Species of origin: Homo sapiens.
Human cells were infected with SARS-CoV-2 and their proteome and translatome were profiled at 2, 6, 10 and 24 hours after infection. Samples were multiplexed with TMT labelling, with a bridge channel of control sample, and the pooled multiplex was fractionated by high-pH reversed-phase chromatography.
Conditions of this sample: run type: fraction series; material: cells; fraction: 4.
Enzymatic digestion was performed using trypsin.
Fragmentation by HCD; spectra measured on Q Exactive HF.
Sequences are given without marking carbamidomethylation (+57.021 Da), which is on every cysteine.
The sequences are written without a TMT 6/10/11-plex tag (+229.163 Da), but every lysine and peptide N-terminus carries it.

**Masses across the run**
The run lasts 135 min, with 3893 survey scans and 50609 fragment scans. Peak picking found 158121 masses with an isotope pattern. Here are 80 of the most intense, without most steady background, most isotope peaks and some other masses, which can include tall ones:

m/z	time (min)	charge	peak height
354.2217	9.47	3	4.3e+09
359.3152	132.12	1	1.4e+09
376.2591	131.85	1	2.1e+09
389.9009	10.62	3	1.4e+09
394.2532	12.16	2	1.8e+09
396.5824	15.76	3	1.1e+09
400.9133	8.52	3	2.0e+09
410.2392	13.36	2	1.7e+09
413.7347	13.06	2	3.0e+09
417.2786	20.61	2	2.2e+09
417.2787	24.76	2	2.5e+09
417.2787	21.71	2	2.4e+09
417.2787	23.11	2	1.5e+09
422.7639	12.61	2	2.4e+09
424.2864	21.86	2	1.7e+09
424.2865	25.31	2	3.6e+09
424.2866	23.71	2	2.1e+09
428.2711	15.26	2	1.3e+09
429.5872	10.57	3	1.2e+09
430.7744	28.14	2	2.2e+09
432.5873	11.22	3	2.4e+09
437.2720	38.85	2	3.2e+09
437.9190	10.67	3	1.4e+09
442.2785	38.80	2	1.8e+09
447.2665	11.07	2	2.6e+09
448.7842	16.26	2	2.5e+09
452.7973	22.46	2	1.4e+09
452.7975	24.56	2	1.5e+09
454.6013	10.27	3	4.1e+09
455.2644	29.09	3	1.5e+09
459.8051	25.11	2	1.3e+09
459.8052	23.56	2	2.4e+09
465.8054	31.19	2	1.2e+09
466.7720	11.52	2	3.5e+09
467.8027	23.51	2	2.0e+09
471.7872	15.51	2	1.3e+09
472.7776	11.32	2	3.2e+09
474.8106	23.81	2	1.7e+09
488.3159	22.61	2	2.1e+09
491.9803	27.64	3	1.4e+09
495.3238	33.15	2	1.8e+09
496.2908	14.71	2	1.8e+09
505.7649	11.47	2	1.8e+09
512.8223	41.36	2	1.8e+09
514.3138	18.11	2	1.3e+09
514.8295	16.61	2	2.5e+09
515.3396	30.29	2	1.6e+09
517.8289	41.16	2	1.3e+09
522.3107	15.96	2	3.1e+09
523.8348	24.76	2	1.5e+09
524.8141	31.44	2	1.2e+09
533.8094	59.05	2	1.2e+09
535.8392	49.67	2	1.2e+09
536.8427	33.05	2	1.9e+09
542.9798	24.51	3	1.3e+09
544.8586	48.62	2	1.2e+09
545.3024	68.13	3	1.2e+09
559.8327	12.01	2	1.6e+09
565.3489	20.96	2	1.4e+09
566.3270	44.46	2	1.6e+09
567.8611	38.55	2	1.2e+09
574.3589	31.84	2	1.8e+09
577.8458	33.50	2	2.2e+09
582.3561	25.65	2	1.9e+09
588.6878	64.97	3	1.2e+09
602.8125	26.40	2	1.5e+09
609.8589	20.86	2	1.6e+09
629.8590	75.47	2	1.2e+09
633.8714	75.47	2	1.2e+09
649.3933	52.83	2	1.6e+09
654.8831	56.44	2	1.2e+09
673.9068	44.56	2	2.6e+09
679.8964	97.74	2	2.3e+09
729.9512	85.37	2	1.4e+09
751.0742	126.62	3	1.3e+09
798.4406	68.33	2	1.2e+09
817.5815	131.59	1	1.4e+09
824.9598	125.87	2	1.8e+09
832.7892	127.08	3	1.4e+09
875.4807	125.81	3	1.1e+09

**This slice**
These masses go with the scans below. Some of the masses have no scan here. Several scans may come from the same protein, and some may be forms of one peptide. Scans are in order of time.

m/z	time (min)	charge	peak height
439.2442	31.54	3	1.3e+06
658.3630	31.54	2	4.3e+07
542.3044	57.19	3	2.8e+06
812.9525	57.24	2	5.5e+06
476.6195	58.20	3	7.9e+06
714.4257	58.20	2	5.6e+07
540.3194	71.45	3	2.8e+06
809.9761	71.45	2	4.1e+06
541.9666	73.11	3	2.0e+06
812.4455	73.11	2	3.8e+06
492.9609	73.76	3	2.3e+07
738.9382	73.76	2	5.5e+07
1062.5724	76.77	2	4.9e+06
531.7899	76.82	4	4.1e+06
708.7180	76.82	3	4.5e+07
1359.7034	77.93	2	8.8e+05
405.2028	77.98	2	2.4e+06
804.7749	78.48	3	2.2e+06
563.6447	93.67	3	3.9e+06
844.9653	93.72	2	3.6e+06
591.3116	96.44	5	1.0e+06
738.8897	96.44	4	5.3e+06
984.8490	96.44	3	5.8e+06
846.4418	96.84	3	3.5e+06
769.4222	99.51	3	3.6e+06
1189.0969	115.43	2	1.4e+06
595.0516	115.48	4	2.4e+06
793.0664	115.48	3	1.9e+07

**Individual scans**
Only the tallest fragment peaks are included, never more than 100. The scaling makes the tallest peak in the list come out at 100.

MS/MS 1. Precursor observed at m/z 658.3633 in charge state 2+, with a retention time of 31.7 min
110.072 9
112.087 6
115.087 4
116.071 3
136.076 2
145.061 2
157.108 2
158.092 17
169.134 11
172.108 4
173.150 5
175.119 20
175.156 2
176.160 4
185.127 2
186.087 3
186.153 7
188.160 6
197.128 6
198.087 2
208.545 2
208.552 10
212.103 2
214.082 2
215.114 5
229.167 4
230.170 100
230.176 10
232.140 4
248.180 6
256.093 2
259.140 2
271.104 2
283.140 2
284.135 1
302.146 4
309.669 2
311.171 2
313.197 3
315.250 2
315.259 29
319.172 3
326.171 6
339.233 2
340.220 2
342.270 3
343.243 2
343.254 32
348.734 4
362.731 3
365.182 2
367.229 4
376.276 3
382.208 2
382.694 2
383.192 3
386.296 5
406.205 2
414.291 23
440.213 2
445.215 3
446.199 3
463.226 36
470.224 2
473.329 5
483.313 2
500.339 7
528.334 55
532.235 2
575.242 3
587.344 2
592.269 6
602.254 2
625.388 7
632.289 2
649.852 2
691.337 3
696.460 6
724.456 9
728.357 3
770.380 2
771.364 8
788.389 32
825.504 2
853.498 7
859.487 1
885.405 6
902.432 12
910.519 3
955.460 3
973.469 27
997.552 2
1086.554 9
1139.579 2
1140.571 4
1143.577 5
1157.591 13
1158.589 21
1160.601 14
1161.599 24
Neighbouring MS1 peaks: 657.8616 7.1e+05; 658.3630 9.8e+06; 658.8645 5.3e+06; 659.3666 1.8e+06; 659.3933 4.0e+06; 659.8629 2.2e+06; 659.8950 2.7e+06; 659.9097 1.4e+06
ID: IANPVEGSSGR [99%]
Fragment matches:
175.119  y1
232.140  y2
319.172  y3
406.205  y4
463.226  y5
592.269  y6
691.337  y7
788.389  y8
902.432  y9
973.469  y10
343.254  b1
414.291  b2
528.334  b3
625.388  b4
724.456  b5
853.498  b6
910.519  b7
997.552  b8
157.108  y1-H2O
158.092  y1-NH3
215.114  y2-NH3
302.146  y3-NH3
445.215  y5-H2O
446.199  y5-NH3
575.242  y6-NH3
770.380  y8-H2O
771.364  y8-NH3
885.405  y9-NH3
955.460  y10-H2O
315.259  a1
386.296  a2
500.339  a3
696.460  a5
825.504  a6
649.852  parent-NH3^2
145.061  internal-GS
169.134  internal-PV-CO
186.087  internal-AN
197.128  internal-PV
212.103  internal-NP
283.140  internal-ANP
311.171  internal-NPV
326.171  internal-PVE
382.208  internal-ANPV
383.192  internal-PVEG
440.213  internal-NPVE
470.224  internal-PVEGS
112.087  imm R-NH3
230.170  cleaved tag

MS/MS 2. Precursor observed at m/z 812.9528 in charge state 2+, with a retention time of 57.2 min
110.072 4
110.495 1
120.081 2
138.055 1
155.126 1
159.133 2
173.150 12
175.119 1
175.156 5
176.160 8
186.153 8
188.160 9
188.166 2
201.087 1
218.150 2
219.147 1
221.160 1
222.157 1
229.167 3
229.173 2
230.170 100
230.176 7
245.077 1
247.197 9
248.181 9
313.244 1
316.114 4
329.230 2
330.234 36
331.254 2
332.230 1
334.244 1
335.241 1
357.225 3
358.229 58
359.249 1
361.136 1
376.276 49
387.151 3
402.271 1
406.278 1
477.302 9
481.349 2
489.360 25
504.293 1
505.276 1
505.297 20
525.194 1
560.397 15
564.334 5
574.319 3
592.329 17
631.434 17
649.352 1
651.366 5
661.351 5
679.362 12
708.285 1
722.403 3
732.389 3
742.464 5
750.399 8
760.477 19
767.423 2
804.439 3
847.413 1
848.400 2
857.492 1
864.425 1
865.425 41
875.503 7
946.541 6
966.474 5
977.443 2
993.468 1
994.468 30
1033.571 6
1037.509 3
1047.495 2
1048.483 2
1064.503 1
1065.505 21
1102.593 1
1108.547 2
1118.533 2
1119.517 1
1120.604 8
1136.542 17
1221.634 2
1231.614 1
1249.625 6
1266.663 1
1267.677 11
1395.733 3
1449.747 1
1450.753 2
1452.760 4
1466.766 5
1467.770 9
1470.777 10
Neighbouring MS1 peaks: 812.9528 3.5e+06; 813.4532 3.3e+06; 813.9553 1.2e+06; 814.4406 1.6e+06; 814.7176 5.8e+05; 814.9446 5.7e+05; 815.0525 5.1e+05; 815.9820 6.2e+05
ID: QFSSADEAALK [99%]
Fragment matches:
376.276  y1
489.360  y2
560.397  y3
631.434  y4
760.477  y5
875.503  y6
946.541  y7
1033.571  y8
1120.604  y9
1267.677  y10
358.229  b1
505.297  b2
592.329  b3
679.362  b4
750.399  b5
865.425  b6
994.468  b7
1065.505  b8
1136.542  b9
1249.625  b10
359.249  y1-NH3
742.464  y5-H2O
857.492  y6-H2O
1102.593  y9-H2O
574.319  b3-H2O
661.351  b4-H2O
732.389  b5-H2O
847.413  b6-H2O
848.400  b6-NH3
977.443  b7-NH3
1047.495  b8-H2O
1048.483  b8-NH3
1118.533  b9-H2O
1119.517  b9-NH3
1231.614  b10-H2O
330.234  a1
477.302  a2
564.334  a3
651.366  a4
722.403  a5
966.474  a7
1037.509  a8
1108.547  a9
1221.634  a10
804.439  parent-NH3^2
201.087  internal-EA
245.077  internal-DE
316.114  internal-ADE
361.136  internal-SSAD
387.151  internal-ADEA
120.081  imm F
230.170  cleaved tag

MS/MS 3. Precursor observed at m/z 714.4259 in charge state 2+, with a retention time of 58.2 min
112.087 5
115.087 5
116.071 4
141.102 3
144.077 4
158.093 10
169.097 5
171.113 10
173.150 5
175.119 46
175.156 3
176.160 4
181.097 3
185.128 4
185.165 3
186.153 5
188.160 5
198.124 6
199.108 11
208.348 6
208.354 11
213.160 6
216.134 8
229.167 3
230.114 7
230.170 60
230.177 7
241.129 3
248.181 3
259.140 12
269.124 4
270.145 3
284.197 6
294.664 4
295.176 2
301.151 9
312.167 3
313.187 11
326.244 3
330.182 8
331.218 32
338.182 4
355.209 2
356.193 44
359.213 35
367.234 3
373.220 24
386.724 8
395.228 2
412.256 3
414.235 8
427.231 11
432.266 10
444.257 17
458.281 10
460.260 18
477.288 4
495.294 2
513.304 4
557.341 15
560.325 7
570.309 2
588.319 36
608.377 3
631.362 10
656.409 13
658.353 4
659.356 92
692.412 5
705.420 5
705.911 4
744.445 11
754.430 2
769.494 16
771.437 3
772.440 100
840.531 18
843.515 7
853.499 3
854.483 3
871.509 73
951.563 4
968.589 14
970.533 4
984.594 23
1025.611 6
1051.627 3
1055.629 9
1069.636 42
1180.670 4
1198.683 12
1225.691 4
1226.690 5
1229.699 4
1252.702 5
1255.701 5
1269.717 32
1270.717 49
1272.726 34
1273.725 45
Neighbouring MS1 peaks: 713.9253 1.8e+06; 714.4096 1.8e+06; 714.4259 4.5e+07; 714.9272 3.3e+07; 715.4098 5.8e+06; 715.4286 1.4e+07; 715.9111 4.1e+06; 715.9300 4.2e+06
ID: ETQALVLAPTR [99%]
Fragment matches:
175.119  y1
373.220  y3
444.257  y4
557.341  y5
656.409  y6
769.494  y7
840.531  y8
968.589  y9
1069.636  y10
359.213  b1
460.260  b2
588.319  b3
659.356  b4
772.440  b5
871.509  b6
984.594  b7
1055.629  b8
158.093  y1-NH3
259.140  y2-NH3
355.209  y3-H2O
356.193  y3-NH3
427.231  y4-NH3
412.256  y8-NH3^2
951.563  y9-NH3
1051.627  y10-H2O
570.309  b3-H2O
754.430  b5-H2O
853.499  b6-H2O
854.483  b6-NH3
331.218  a1
432.266  a2
560.325  a3
631.362  a4
744.445  a5
843.515  a6
705.420  parent-H2O^2
705.911  parent-NH3^2
141.102  internal-AP-CO
169.097  internal-AP
171.113  internal-PT-CO
181.097  internal-PT-H2O
185.128  internal-AL
185.165  internal-LV-CO
199.108  internal-PT
213.160  internal-LV
230.114  internal-TQ
270.145  internal-APT
284.197  internal-ALV
301.151  internal-TQA
313.187  internal-QAL
326.244  internal-LVL
414.235  internal-TQAL
112.087  imm R-NH3
230.170  cleaved tag

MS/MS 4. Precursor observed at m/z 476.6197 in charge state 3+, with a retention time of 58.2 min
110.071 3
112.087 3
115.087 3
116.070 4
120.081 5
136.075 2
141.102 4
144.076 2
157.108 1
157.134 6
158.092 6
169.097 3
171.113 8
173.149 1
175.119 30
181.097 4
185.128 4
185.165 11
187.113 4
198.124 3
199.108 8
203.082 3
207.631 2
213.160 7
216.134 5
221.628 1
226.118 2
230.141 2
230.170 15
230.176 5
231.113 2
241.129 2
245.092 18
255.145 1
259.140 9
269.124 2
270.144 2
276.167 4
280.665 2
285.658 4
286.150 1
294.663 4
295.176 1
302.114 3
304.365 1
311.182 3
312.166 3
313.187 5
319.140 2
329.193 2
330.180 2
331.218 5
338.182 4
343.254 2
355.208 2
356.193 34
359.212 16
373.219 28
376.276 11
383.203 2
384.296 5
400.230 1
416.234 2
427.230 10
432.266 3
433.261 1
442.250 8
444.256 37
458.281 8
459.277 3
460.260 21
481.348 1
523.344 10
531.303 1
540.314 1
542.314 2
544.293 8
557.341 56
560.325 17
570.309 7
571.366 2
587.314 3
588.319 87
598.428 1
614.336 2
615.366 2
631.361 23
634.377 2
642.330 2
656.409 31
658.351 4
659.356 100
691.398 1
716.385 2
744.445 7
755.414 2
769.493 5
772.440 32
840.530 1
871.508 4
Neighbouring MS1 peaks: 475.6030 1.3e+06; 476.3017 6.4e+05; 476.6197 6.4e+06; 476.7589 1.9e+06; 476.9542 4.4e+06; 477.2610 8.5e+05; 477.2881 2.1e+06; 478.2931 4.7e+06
Same neutral mass as scan 3, in a different charge state and at about the same time. Shared peaks include scan 3's b6, y1, y3, y4, y5, y6, y7 and y8.
ID: ETQALVLAPTR [99%]
Fragment matches:
175.119  y1
276.167  y2
373.219  y3
187.113  y3^2
444.256  y4
557.341  y5
656.409  y6
769.493  y7
840.530  y8
359.212  b1
460.260  b2
588.319  b3
659.356  b4
772.440  b5
871.508  b6
157.108  y1-H2O
158.092  y1-NH3
259.140  y2-NH3
355.208  y3-H2O
356.193  y3-NH3
427.230  y4-NH3
540.314  y5-NH3
442.250  b2-H2O
570.309  b3-H2O
642.330  b4-NH3
755.414  b5-NH3
331.218  a1
432.266  a2
560.325  a3
631.361  a4
744.445  a5
141.102  internal-AP-CO
157.134  internal-AL-CO
169.097  internal-AP
171.113  internal-PT-CO
181.097  internal-PT-H2O
185.128  internal-AL
185.165  internal-LV-CO
199.108  internal-PT
213.160  internal-LV
270.144  internal-APT
313.187  internal-QAL
112.087  imm R-NH3
230.170  cleaved tag

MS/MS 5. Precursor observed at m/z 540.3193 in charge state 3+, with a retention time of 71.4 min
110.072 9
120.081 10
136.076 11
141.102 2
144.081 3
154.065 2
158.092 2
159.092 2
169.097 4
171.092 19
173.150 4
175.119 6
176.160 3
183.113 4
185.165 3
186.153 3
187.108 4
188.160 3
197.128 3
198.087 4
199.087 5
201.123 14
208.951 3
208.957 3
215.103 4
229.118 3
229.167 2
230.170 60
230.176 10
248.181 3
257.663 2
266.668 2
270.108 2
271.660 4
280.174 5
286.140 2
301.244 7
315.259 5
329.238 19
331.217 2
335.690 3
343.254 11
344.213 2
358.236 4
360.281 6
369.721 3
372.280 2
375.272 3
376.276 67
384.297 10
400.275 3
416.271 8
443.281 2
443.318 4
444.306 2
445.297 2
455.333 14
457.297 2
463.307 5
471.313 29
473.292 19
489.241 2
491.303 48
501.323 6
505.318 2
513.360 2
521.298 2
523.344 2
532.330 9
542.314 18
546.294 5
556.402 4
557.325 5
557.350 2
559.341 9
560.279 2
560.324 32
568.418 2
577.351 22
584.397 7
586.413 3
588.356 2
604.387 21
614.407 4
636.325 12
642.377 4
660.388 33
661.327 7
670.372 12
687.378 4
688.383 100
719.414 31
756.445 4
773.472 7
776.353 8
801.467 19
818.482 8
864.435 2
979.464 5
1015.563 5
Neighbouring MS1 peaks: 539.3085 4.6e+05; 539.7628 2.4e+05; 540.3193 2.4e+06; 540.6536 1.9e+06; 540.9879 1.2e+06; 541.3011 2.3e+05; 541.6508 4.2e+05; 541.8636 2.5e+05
ID: VSGSQIVDIDK [99%]
Fragment matches:
376.276  y1
491.303  y2
604.387  y3
719.414  y4
818.482  y5
329.238  b1
416.271  b2
473.292  b3
560.324  b4
688.383  b5
801.467  b6
1015.563  b8
542.314  b4-H2O
670.372  b5-H2O
301.244  a1
445.297  a3
532.330  a4
660.388  a5
773.472  a6
187.108  internal-VD-CO
201.123  internal-DI-CO
215.103  internal-VD
229.118  internal-DI
230.170  cleaved tag

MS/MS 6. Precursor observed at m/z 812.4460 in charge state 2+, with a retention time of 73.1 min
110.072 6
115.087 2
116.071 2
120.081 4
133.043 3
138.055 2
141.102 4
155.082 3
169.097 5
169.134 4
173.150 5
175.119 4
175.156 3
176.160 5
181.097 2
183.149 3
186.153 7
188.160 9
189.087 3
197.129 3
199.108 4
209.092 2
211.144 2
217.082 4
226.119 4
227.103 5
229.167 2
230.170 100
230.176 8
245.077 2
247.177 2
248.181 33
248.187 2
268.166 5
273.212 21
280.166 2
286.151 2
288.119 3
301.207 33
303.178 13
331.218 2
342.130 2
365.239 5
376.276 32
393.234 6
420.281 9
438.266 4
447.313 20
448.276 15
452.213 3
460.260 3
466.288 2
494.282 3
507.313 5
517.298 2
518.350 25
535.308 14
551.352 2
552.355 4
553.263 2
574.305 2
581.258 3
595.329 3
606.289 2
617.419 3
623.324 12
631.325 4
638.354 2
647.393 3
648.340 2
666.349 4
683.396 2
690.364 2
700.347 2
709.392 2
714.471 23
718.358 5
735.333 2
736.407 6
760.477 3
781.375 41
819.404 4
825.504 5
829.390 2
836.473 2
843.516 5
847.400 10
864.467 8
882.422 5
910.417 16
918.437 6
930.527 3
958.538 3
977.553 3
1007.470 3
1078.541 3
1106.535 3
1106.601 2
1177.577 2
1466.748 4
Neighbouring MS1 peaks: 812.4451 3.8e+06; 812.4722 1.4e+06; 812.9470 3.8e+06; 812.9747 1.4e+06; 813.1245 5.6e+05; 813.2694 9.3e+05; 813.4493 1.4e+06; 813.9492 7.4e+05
ID: AFSMDEPVAAK [99%]
Fragment matches:
376.276  y1
447.313  y2
518.350  y3
617.419  y4
714.471  y5
843.516  y6
958.538  y7
301.207  b1
448.276  b2
535.308  b3
666.349  b4
781.375  b5
910.417  b6
1007.470  b7
1106.535  b8
1177.577  b9
825.504  y6-H2O
517.298  b3-H2O
648.340  b4-H2O
273.212  a1
420.281  a2
507.313  a3
638.354  a4
882.422  a6
1078.541  a8
169.134  internal-PV-CO
197.129  internal-PV
199.108  internal-EP-CO
209.092  internal-EP-H2O
217.082  internal-DE-CO
227.103  internal-EP
245.077  internal-DE
268.166  internal-PVA
342.130  internal-DEP
120.081  imm F
230.170  cleaved tag

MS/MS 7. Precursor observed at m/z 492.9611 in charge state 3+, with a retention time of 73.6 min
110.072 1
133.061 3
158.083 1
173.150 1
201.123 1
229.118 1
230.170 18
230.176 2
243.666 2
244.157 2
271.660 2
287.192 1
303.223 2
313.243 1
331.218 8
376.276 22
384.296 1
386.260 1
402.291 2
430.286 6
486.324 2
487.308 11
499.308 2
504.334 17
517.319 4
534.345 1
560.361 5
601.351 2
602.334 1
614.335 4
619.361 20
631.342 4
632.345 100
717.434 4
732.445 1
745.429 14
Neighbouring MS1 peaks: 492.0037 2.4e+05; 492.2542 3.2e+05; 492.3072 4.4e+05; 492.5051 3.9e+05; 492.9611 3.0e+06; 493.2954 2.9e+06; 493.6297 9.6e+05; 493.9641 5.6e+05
ID: TVSDLIDQK [99%]
Fragment matches:
376.276  y1
504.334  y2
619.361  y3
732.445  y4
331.218  b1
430.286  b2
517.319  b3
632.345  b4
745.429  b5
486.324  y2-H2O
487.308  y2-NH3
244.157  y2-NH3^2
601.351  y3-H2O
602.334  y3-NH3
499.308  b3-H2O
614.335  b4-H2O
303.223  a1
402.291  a2
717.434  a5
201.123  internal-DL-CO
229.118  internal-DL
230.170  cleaved tag

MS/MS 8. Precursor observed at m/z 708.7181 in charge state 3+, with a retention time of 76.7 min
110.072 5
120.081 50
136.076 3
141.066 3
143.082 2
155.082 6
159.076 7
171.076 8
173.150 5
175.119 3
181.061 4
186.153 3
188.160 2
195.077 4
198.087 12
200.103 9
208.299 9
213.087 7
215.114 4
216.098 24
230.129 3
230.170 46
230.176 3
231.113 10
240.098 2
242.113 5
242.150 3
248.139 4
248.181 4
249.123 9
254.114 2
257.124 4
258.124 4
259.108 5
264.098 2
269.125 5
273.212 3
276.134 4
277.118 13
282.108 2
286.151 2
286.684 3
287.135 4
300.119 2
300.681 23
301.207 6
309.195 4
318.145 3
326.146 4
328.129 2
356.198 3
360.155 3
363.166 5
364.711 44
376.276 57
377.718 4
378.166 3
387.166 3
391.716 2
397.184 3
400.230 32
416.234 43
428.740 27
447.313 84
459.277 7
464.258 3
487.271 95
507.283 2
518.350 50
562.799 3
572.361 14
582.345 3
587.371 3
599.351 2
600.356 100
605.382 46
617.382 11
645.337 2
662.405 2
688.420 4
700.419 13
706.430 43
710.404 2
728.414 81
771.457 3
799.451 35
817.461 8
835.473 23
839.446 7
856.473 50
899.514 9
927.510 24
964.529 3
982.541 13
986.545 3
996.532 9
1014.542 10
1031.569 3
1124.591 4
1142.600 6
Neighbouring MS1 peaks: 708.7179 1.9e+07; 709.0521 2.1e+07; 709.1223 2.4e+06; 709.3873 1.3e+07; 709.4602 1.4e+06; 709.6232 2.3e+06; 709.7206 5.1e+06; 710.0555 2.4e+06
ID: ADALQAGASQFETSAAK [99%]
Fragment matches:
376.276  y1
447.313  y2
518.350  y3
605.382  y4
706.430  y5
835.473  y6
982.541  y7
301.207  b1
416.234  b2
487.271  b3
600.356  b4
728.414  b5
799.451  b6
856.473  b7
927.510  b8
1014.542  b9
1142.600  b10
587.371  y4-H2O
688.420  y5-H2O
817.461  y6-H2O
964.529  y7-H2O
582.345  b4-H2O
710.404  b5-H2O
839.446  b7-NH3
996.532  b9-H2O
1124.591  b10-H2O
273.212  a1
459.277  a3
572.361  a4
700.419  a5
771.457  a6
899.514  a8
986.545  a9
141.066  internal-AS-H2O
143.082  internal-AA
159.076  internal-AS
198.087  internal-SQ-H2O
200.103  internal-QA
216.098  internal-SQ
242.150  internal-LQ
248.139  internal-QF-CO
249.123  internal-FE-CO
257.124  internal-QAG
259.108  internal-FE-H2O
269.125  internal-ASQ-H2O
276.134  internal-QF
277.118  internal-FE
287.135  internal-ASQ
360.155  internal-FET-H2O
363.166  internal-SQF
378.166  internal-FET
120.081  imm F
230.170  cleaved tag

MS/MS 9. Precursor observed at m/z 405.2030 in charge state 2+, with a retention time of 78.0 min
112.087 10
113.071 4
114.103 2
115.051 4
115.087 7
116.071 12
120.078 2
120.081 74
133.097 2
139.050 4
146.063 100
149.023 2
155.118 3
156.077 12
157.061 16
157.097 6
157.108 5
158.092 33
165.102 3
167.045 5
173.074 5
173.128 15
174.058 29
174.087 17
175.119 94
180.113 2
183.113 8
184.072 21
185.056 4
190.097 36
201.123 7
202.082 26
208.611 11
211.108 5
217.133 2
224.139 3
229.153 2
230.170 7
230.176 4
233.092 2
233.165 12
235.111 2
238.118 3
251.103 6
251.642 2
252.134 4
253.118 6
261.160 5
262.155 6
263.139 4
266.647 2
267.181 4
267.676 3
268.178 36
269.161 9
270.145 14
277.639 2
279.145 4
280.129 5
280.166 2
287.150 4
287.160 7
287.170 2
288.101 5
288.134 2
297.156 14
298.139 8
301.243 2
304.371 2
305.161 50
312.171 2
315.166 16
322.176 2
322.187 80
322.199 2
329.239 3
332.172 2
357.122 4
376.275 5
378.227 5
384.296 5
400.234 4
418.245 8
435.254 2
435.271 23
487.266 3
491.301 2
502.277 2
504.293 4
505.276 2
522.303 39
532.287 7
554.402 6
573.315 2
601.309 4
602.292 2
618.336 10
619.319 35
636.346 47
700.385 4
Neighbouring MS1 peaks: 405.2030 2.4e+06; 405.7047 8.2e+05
ID: not identified

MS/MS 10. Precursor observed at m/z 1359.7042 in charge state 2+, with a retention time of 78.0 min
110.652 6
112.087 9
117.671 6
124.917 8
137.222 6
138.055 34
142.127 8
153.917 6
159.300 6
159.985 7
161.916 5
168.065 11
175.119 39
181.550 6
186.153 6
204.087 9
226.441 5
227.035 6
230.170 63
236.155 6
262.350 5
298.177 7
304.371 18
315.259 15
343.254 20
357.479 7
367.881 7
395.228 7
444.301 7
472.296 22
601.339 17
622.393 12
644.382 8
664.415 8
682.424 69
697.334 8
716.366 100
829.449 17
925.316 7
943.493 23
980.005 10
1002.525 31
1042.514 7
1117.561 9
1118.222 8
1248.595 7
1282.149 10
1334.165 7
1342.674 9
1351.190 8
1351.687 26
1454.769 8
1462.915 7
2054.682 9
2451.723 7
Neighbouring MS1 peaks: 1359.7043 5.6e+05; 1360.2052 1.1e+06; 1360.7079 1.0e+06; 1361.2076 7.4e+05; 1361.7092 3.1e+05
ID: LEEDINSSMTNSTAASRPPVTLR [90%]
Fragment matches:
175.119  y1
682.424  y6
343.254  b1
472.296  b2
601.339  b3
716.366  b4
829.449  b5
943.493  b6
1117.561  b8
1248.595  b9
664.415  y6-H2O
315.259  a1
444.301  a2
1351.190  parent-NH3^2
298.177  internal-PVT
395.228  internal-PPVT
112.087  imm R-NH3
230.170  cleaved tag

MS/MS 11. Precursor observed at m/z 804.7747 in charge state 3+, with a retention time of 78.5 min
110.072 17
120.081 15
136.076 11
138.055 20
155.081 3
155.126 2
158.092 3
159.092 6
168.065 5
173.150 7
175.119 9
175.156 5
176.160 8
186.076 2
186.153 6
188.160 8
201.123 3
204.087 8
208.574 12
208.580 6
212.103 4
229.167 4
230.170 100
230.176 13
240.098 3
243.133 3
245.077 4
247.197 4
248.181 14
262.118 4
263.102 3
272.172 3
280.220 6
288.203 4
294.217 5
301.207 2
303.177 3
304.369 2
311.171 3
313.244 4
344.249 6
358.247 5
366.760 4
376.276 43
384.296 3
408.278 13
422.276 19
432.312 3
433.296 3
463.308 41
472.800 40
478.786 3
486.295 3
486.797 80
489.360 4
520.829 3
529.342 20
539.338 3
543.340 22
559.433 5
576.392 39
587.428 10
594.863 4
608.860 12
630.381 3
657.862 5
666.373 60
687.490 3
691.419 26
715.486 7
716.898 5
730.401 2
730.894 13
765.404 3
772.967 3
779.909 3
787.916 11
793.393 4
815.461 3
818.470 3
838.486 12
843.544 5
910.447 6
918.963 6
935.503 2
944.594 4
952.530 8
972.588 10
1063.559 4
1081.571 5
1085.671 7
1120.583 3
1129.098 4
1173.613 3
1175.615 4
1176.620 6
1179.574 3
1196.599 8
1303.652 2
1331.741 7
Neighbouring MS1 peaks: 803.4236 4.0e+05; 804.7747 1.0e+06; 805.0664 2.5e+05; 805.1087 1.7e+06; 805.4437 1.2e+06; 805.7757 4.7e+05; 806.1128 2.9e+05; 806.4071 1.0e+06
ID: KQQELMDENFDLSK [99%]
Fragment matches:
376.276  y1
463.308  y2
576.392  y3
691.419  y4
838.486  y5
952.530  y6
1081.571  y7
1196.599  y8
587.428  b1
294.217  b1^2
715.486  b2
358.247  b2^2
843.544  b3
422.276  b3^2
972.588  b4
486.797  b4^2
1085.671  b5
543.340  b5^2
608.860  b6^2
1331.741  b7
666.373  b7^2
730.894  b8^2
787.916  b9^2
918.963  b11^2
935.503  y6-NH3
1063.559  y7-H2O
1179.574  y8-NH3
657.862  b7-NH3^2
910.447  b11-NH3^2
559.433  a1
687.490  a2
944.594  a4
201.123  internal-LS
243.133  internal-EL
245.077  internal-DE
262.118  internal-NF
263.102  internal-FD
120.081  imm F
230.170  cleaved tag

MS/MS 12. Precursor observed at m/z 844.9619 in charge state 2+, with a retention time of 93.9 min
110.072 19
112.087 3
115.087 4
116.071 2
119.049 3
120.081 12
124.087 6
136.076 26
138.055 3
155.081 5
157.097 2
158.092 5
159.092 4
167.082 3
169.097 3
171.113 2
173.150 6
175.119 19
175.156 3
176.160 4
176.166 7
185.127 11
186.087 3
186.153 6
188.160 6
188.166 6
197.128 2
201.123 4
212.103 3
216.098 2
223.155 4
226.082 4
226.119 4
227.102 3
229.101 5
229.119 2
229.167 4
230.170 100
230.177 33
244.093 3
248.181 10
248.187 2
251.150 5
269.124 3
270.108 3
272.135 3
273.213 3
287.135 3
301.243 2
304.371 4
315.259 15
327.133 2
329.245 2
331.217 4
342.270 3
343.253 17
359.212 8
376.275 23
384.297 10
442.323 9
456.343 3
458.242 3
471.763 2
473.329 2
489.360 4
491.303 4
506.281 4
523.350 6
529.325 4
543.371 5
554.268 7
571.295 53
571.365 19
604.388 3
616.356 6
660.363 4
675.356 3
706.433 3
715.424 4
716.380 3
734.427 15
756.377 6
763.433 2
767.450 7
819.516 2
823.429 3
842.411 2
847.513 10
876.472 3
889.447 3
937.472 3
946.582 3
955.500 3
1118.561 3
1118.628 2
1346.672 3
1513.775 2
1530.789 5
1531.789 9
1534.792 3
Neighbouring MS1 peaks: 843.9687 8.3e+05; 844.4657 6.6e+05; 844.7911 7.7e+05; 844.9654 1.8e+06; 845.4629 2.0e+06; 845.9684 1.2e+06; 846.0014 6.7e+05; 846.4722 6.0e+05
ID: IVEYLVGDGPQNR [99%]
Fragment matches:
175.119  y1
571.295  y5
842.411  y8
955.500  y9
1118.561  y10
1346.672  y12
343.253  b1
442.323  b2
571.365  b3
734.427  b4
847.513  b5
946.582  b6
1118.628  b8
158.092  y1-NH3
272.135  y2-NH3
554.268  y5-NH3
315.259  a1
543.371  a3
706.433  a4
819.516  a5
270.108  internal-DGP
112.087  imm R-NH3
136.076  imm Y
230.170  cleaved tag

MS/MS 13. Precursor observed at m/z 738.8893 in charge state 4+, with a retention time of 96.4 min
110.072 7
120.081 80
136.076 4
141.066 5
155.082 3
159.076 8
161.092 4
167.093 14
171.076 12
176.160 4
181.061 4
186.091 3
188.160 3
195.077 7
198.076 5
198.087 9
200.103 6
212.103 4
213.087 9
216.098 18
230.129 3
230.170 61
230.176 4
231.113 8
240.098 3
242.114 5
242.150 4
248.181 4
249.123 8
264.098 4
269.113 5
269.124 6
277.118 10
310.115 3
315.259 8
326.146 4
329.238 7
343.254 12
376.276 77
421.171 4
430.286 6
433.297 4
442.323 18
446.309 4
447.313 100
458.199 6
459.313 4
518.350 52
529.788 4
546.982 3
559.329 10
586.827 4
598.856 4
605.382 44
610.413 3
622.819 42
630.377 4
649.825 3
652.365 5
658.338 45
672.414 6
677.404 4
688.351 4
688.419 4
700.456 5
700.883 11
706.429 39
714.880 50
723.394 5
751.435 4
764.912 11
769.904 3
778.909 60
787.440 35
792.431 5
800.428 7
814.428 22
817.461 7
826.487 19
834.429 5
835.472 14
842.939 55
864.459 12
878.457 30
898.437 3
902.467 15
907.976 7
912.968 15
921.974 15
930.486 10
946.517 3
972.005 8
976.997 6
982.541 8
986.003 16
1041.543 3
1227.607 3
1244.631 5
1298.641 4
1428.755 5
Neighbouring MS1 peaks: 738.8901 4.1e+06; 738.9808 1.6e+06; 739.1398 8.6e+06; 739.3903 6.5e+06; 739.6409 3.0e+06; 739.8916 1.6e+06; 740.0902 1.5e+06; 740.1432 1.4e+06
Relative to scan 8, the neutral mass is about 828.40 Da heavier. Shared peaks include scan 8's y1, y2, y3, y4, y5, y6 and y7. Shifted by that mass: that scan's b2 to 1244.631 (b9 here), b4 to 1428.755 (b11 here).
ID: LSELDDRADALQAGASQFETSAAK [99%]
Fragment matches:
376.276  y1
447.313  y2
518.350  y3
605.382  y4
706.429  y5
835.472  y6
982.541  y7
343.254  b1
430.286  b2
559.329  b3
672.414  b4
787.440  b5
902.467  b6
529.788  b7^2
1244.631  b9
622.819  b9^2
658.338  b10^2
1428.755  b11
714.880  b11^2
778.909  b12^2
814.428  b13^2
842.939  b14^2
878.457  b15^2
921.974  b16^2
986.003  b17^2
688.419  y5-H2O
817.461  y6-H2O
1041.543  b7-NH3
1227.607  b9-NH3
1298.641  b10-NH3
649.825  b10-NH3^2
769.904  b12-H2O^2
834.429  b14-NH3^2
912.968  b16-H2O^2
976.997  b17-H2O^2
315.259  a1
141.066  internal-AS-H2O
159.076  internal-AS
198.087  internal-SQ-H2O
200.103  internal-QA
216.098  internal-SQ
242.150  internal-LQ
249.123  internal-FE-CO
277.118  internal-FE
458.199  internal-DDRA
120.081  imm F
230.170  cleaved tag

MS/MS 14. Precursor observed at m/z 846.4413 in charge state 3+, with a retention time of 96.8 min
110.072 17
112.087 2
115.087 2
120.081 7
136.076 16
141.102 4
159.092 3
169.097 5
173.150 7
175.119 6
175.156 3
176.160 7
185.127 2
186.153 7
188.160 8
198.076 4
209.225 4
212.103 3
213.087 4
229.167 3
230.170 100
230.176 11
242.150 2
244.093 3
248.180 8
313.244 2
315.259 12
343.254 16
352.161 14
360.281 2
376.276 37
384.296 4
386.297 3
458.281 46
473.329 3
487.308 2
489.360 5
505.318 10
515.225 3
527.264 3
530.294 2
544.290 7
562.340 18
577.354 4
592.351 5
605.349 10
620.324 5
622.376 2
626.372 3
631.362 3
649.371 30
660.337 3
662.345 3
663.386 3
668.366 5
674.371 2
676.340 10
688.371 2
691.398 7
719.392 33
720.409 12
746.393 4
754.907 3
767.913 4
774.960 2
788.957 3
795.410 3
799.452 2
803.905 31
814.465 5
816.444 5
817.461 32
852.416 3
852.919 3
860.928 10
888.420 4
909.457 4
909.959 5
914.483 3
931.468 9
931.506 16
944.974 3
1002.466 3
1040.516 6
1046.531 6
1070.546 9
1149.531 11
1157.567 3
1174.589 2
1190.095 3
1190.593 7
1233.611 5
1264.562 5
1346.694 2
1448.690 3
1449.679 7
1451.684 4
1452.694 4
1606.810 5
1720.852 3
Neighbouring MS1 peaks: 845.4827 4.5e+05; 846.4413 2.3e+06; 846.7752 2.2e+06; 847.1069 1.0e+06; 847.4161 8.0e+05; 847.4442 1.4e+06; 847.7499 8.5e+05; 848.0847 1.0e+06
ID: LDFNPDRYLQDNPASGEK [99%]
Fragment matches:
376.276  y1
505.318  y2
562.340  y3
649.371  y4
720.409  y5
817.461  y6
931.506  y7
1046.531  y8
1174.589  y9
909.959  y14^2
1040.516  y16^2
343.254  b1
458.281  b2
605.349  b3
719.392  b4
816.444  b5
931.468  b6
544.290  b7^2
746.393  b10^2
1606.810  b11
803.905  b11^2
1720.852  b12
860.928  b12^2
909.457  b13^2
944.974  b14^2
487.308  y2-H2O
631.362  y4-H2O
799.452  y6-H2O
914.483  y7-NH3
1157.567  y9-NH3
795.410  y12-NH3^2
852.919  y13-NH3^2
1070.546  b7-NH3
1233.611  b8-NH3
1346.694  b9-NH3
852.416  b12-NH3^2
315.259  a1
577.354  a3
691.398  a4
141.102  internal-PA-CO
169.097  internal-PA
212.103  internal-NP
213.087  internal-PD
242.150  internal-LQ
244.093  internal-QD
112.087  imm R-NH3
120.081  imm F
136.076  imm Y
230.170  cleaved tag

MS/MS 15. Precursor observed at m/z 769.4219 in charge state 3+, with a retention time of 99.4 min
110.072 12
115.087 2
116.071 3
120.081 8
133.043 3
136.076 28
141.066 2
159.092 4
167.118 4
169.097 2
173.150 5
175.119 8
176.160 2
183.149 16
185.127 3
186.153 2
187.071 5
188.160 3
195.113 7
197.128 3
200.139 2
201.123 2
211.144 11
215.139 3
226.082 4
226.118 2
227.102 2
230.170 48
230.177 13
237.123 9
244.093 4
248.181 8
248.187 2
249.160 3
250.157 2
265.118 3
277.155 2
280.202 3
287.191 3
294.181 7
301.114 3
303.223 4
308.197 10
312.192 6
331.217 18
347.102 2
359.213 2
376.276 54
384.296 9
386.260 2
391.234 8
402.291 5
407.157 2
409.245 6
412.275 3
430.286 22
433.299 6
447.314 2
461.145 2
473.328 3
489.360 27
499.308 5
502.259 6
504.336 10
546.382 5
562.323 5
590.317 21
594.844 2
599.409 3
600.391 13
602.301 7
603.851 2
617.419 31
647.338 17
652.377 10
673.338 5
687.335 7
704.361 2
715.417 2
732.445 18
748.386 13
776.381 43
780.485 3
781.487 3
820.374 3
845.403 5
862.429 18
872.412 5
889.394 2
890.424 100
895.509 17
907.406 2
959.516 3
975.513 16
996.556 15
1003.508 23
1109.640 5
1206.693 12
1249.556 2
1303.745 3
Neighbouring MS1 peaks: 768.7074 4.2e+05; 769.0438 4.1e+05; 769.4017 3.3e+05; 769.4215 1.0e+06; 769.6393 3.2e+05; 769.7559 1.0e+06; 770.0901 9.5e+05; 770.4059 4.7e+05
ID: TVCGENLPPLTYDQLK [99%]
Fragment matches:
376.276  y1
489.360  y2
617.419  y3
732.445  y4
895.509  y5
996.556  y6
1109.640  y7
1206.693  y8
603.851  y8^2
1303.745  y9
652.377  y9^2
331.217  b1
430.286  b2
590.317  b3
647.338  b4
776.381  b5
890.424  b6
1003.508  b7
599.409  y3-H2O
600.391  y3-NH3
715.417  y4-NH3
594.844  y8-H2O^2
412.275  b2-H2O
872.412  b6-H2O
303.223  a1
402.291  a2
562.323  a3
748.386  a5
862.429  a6
975.513  a7
167.118  internal-PP-CO
183.149  internal-LP-CO
187.071  internal-GE
195.113  internal-PP
197.128  internal-LT-H2O
211.144  internal-LP
215.139  internal-LT
226.082  internal-EN-H2O
237.123  internal-TY-CO
244.093  internal-EN
265.118  internal-TY
294.181  internal-PLT-H2O
301.114  internal-GEN
308.197  internal-LPP
312.192  internal-PLT
347.102  internal-CGE
407.157  internal-YDQ
409.245  internal-PPLT
461.145  internal-CGEN
687.335  internal-PPLTYD
133.043  imm C(cam)
136.076  imm Y
230.170  cleaved tag

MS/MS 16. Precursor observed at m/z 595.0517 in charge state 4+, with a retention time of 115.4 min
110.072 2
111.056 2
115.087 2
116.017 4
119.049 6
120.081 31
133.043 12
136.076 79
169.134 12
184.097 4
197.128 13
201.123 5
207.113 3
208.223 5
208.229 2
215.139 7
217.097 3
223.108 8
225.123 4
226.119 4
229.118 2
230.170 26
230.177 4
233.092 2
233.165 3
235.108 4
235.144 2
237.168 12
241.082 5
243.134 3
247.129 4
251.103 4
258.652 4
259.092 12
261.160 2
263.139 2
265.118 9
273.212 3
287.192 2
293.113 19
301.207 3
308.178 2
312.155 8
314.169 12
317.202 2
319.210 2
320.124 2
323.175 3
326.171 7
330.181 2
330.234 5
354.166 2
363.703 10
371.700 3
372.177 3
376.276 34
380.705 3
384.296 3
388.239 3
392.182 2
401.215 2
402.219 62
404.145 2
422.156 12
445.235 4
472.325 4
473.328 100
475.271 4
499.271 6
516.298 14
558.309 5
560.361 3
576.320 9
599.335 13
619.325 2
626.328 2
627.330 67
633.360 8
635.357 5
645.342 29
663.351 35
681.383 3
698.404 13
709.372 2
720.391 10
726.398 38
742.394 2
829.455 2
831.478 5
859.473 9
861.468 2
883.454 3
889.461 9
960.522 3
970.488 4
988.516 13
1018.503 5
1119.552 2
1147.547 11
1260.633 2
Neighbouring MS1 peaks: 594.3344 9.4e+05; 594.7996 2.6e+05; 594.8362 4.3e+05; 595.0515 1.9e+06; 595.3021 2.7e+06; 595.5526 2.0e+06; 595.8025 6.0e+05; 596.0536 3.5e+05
ID: GDPQVYEELFSYSCPK [99%]
Fragment matches:
376.276  y1
473.328  y2
237.168  y2^2
633.360  y3
720.391  y4
883.454  y5
970.488  y6
287.192  b1
402.219  b2
499.271  b3
627.330  b4
726.398  b5
889.461  b6
1018.503  b7
1147.547  b8
1260.633  b9
709.372  b5-NH3
599.335  a4
698.404  a5
861.468  a6
1119.552  a8
207.113  internal-FS-CO
215.139  internal-EL-CO
217.097  internal-FS-H2O
223.108  internal-SY-CO
225.123  internal-EL-H2O
226.119  internal-PQ
233.092  internal-SY-H2O
233.165  internal-LF-CO
235.108  internal-FS
235.144  internal-VY-CO
241.082  internal-EE-H2O
243.134  internal-EL
251.103  internal-SY
259.092  internal-EE
261.160  internal-LF
263.139  internal-VY
265.118  internal-YE-CO
293.113  internal-YE
354.166  internal-EEL-H2O
372.177  internal-EEL
392.182  internal-VYE
404.145  internal-YEE-H2O
422.156  internal-YEE
120.081  imm F
133.043  imm C(cam)
136.076  imm Y
230.170  cleaved tag

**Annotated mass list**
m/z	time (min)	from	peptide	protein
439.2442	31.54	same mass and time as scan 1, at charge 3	IANPVEGSSGR	PCBP1
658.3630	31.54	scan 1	IANPVEGSSGR	PCBP1
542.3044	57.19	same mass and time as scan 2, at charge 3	QFSSADEAALK	MCCC2
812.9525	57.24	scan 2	QFSSADEAALK	MCCC2
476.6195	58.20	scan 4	ETQALVLAPTR	EIF4A2
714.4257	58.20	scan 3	ETQALVLAPTR	EIF4A2
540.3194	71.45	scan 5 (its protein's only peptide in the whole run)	VSGSQIVDIDK	GABARAPL2 (rests on one peptide)
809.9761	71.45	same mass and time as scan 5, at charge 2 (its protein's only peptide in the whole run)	VSGSQIVDIDK	GABARAPL2 (rests on one peptide)
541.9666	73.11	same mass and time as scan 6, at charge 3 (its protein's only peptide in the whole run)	AFSMDEPVAAK	GPRC5C (rests on one peptide)
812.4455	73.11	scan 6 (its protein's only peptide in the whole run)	AFSMDEPVAAK	GPRC5C (rests on one peptide)
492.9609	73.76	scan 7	TVSDLIDQK	EIF3L
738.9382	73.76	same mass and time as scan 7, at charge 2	TVSDLIDQK	EIF3L
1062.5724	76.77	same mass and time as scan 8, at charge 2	ADALQAGASQFETSAAK	VAMP2 (or a close relative)
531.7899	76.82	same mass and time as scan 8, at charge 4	ADALQAGASQFETSAAK	VAMP2 (or a close relative)
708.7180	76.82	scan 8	ADALQAGASQFETSAAK	VAMP2 (or a close relative)
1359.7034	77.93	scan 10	LEEDINSSMTNSTAASRPPVTLR	PCBP1
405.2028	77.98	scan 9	not assigned	-
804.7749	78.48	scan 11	KQQELMDENFDLSK	CALCOCO2
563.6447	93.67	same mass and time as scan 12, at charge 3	IVEYLVGDGPQNR	LNPK
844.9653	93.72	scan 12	IVEYLVGDGPQNR	LNPK
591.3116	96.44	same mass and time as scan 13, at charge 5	LSELDDRADALQAGASQFETSAAK	VAMP2 (or a close relative)
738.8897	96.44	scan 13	LSELDDRADALQAGASQFETSAAK	VAMP2 (or a close relative)
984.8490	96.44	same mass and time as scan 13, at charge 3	LSELDDRADALQAGASQFETSAAK	VAMP2 (or a close relative)
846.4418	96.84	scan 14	LDFNPDRYLQDNPASGEK	CYP51A1
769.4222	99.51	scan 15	TVCGENLPPLTYDQLK	CYP51A1
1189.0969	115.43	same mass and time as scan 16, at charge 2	GDPQVYEELFSYSCPK	EIF3L
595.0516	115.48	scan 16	GDPQVYEELFSYSCPK	EIF3L
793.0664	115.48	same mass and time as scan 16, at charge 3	GDPQVYEELFSYSCPK	EIF3L

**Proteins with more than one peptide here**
- Scans 1 and 10: 2 peptides of Poly(rC)-binding protein 1 (PCBP1, Q15365). These scans cover residues 79-101 and 315-325 of its 356 residues.
- Scans 7 and 16: 2 peptides of Eukaryotic translation initiation factor 3 subunit L (EIF3L, Q9Y262). These scans cover residues 62-70 and 404-419 of its 564 residues.
- Scans 8 and 13: 2 peptides of Vesicle-associated membrane protein 2 (VAMP2, P63027). These scans cover residues 60-83 of its 116 residues. Each could also come from a close relative.
- Scans 14 and 15: 2 peptides of Lanosterol 14-alpha demethylase (CYP51A1, Q16850). These scans cover residues 349-364 and 425-442 of its 509 residues.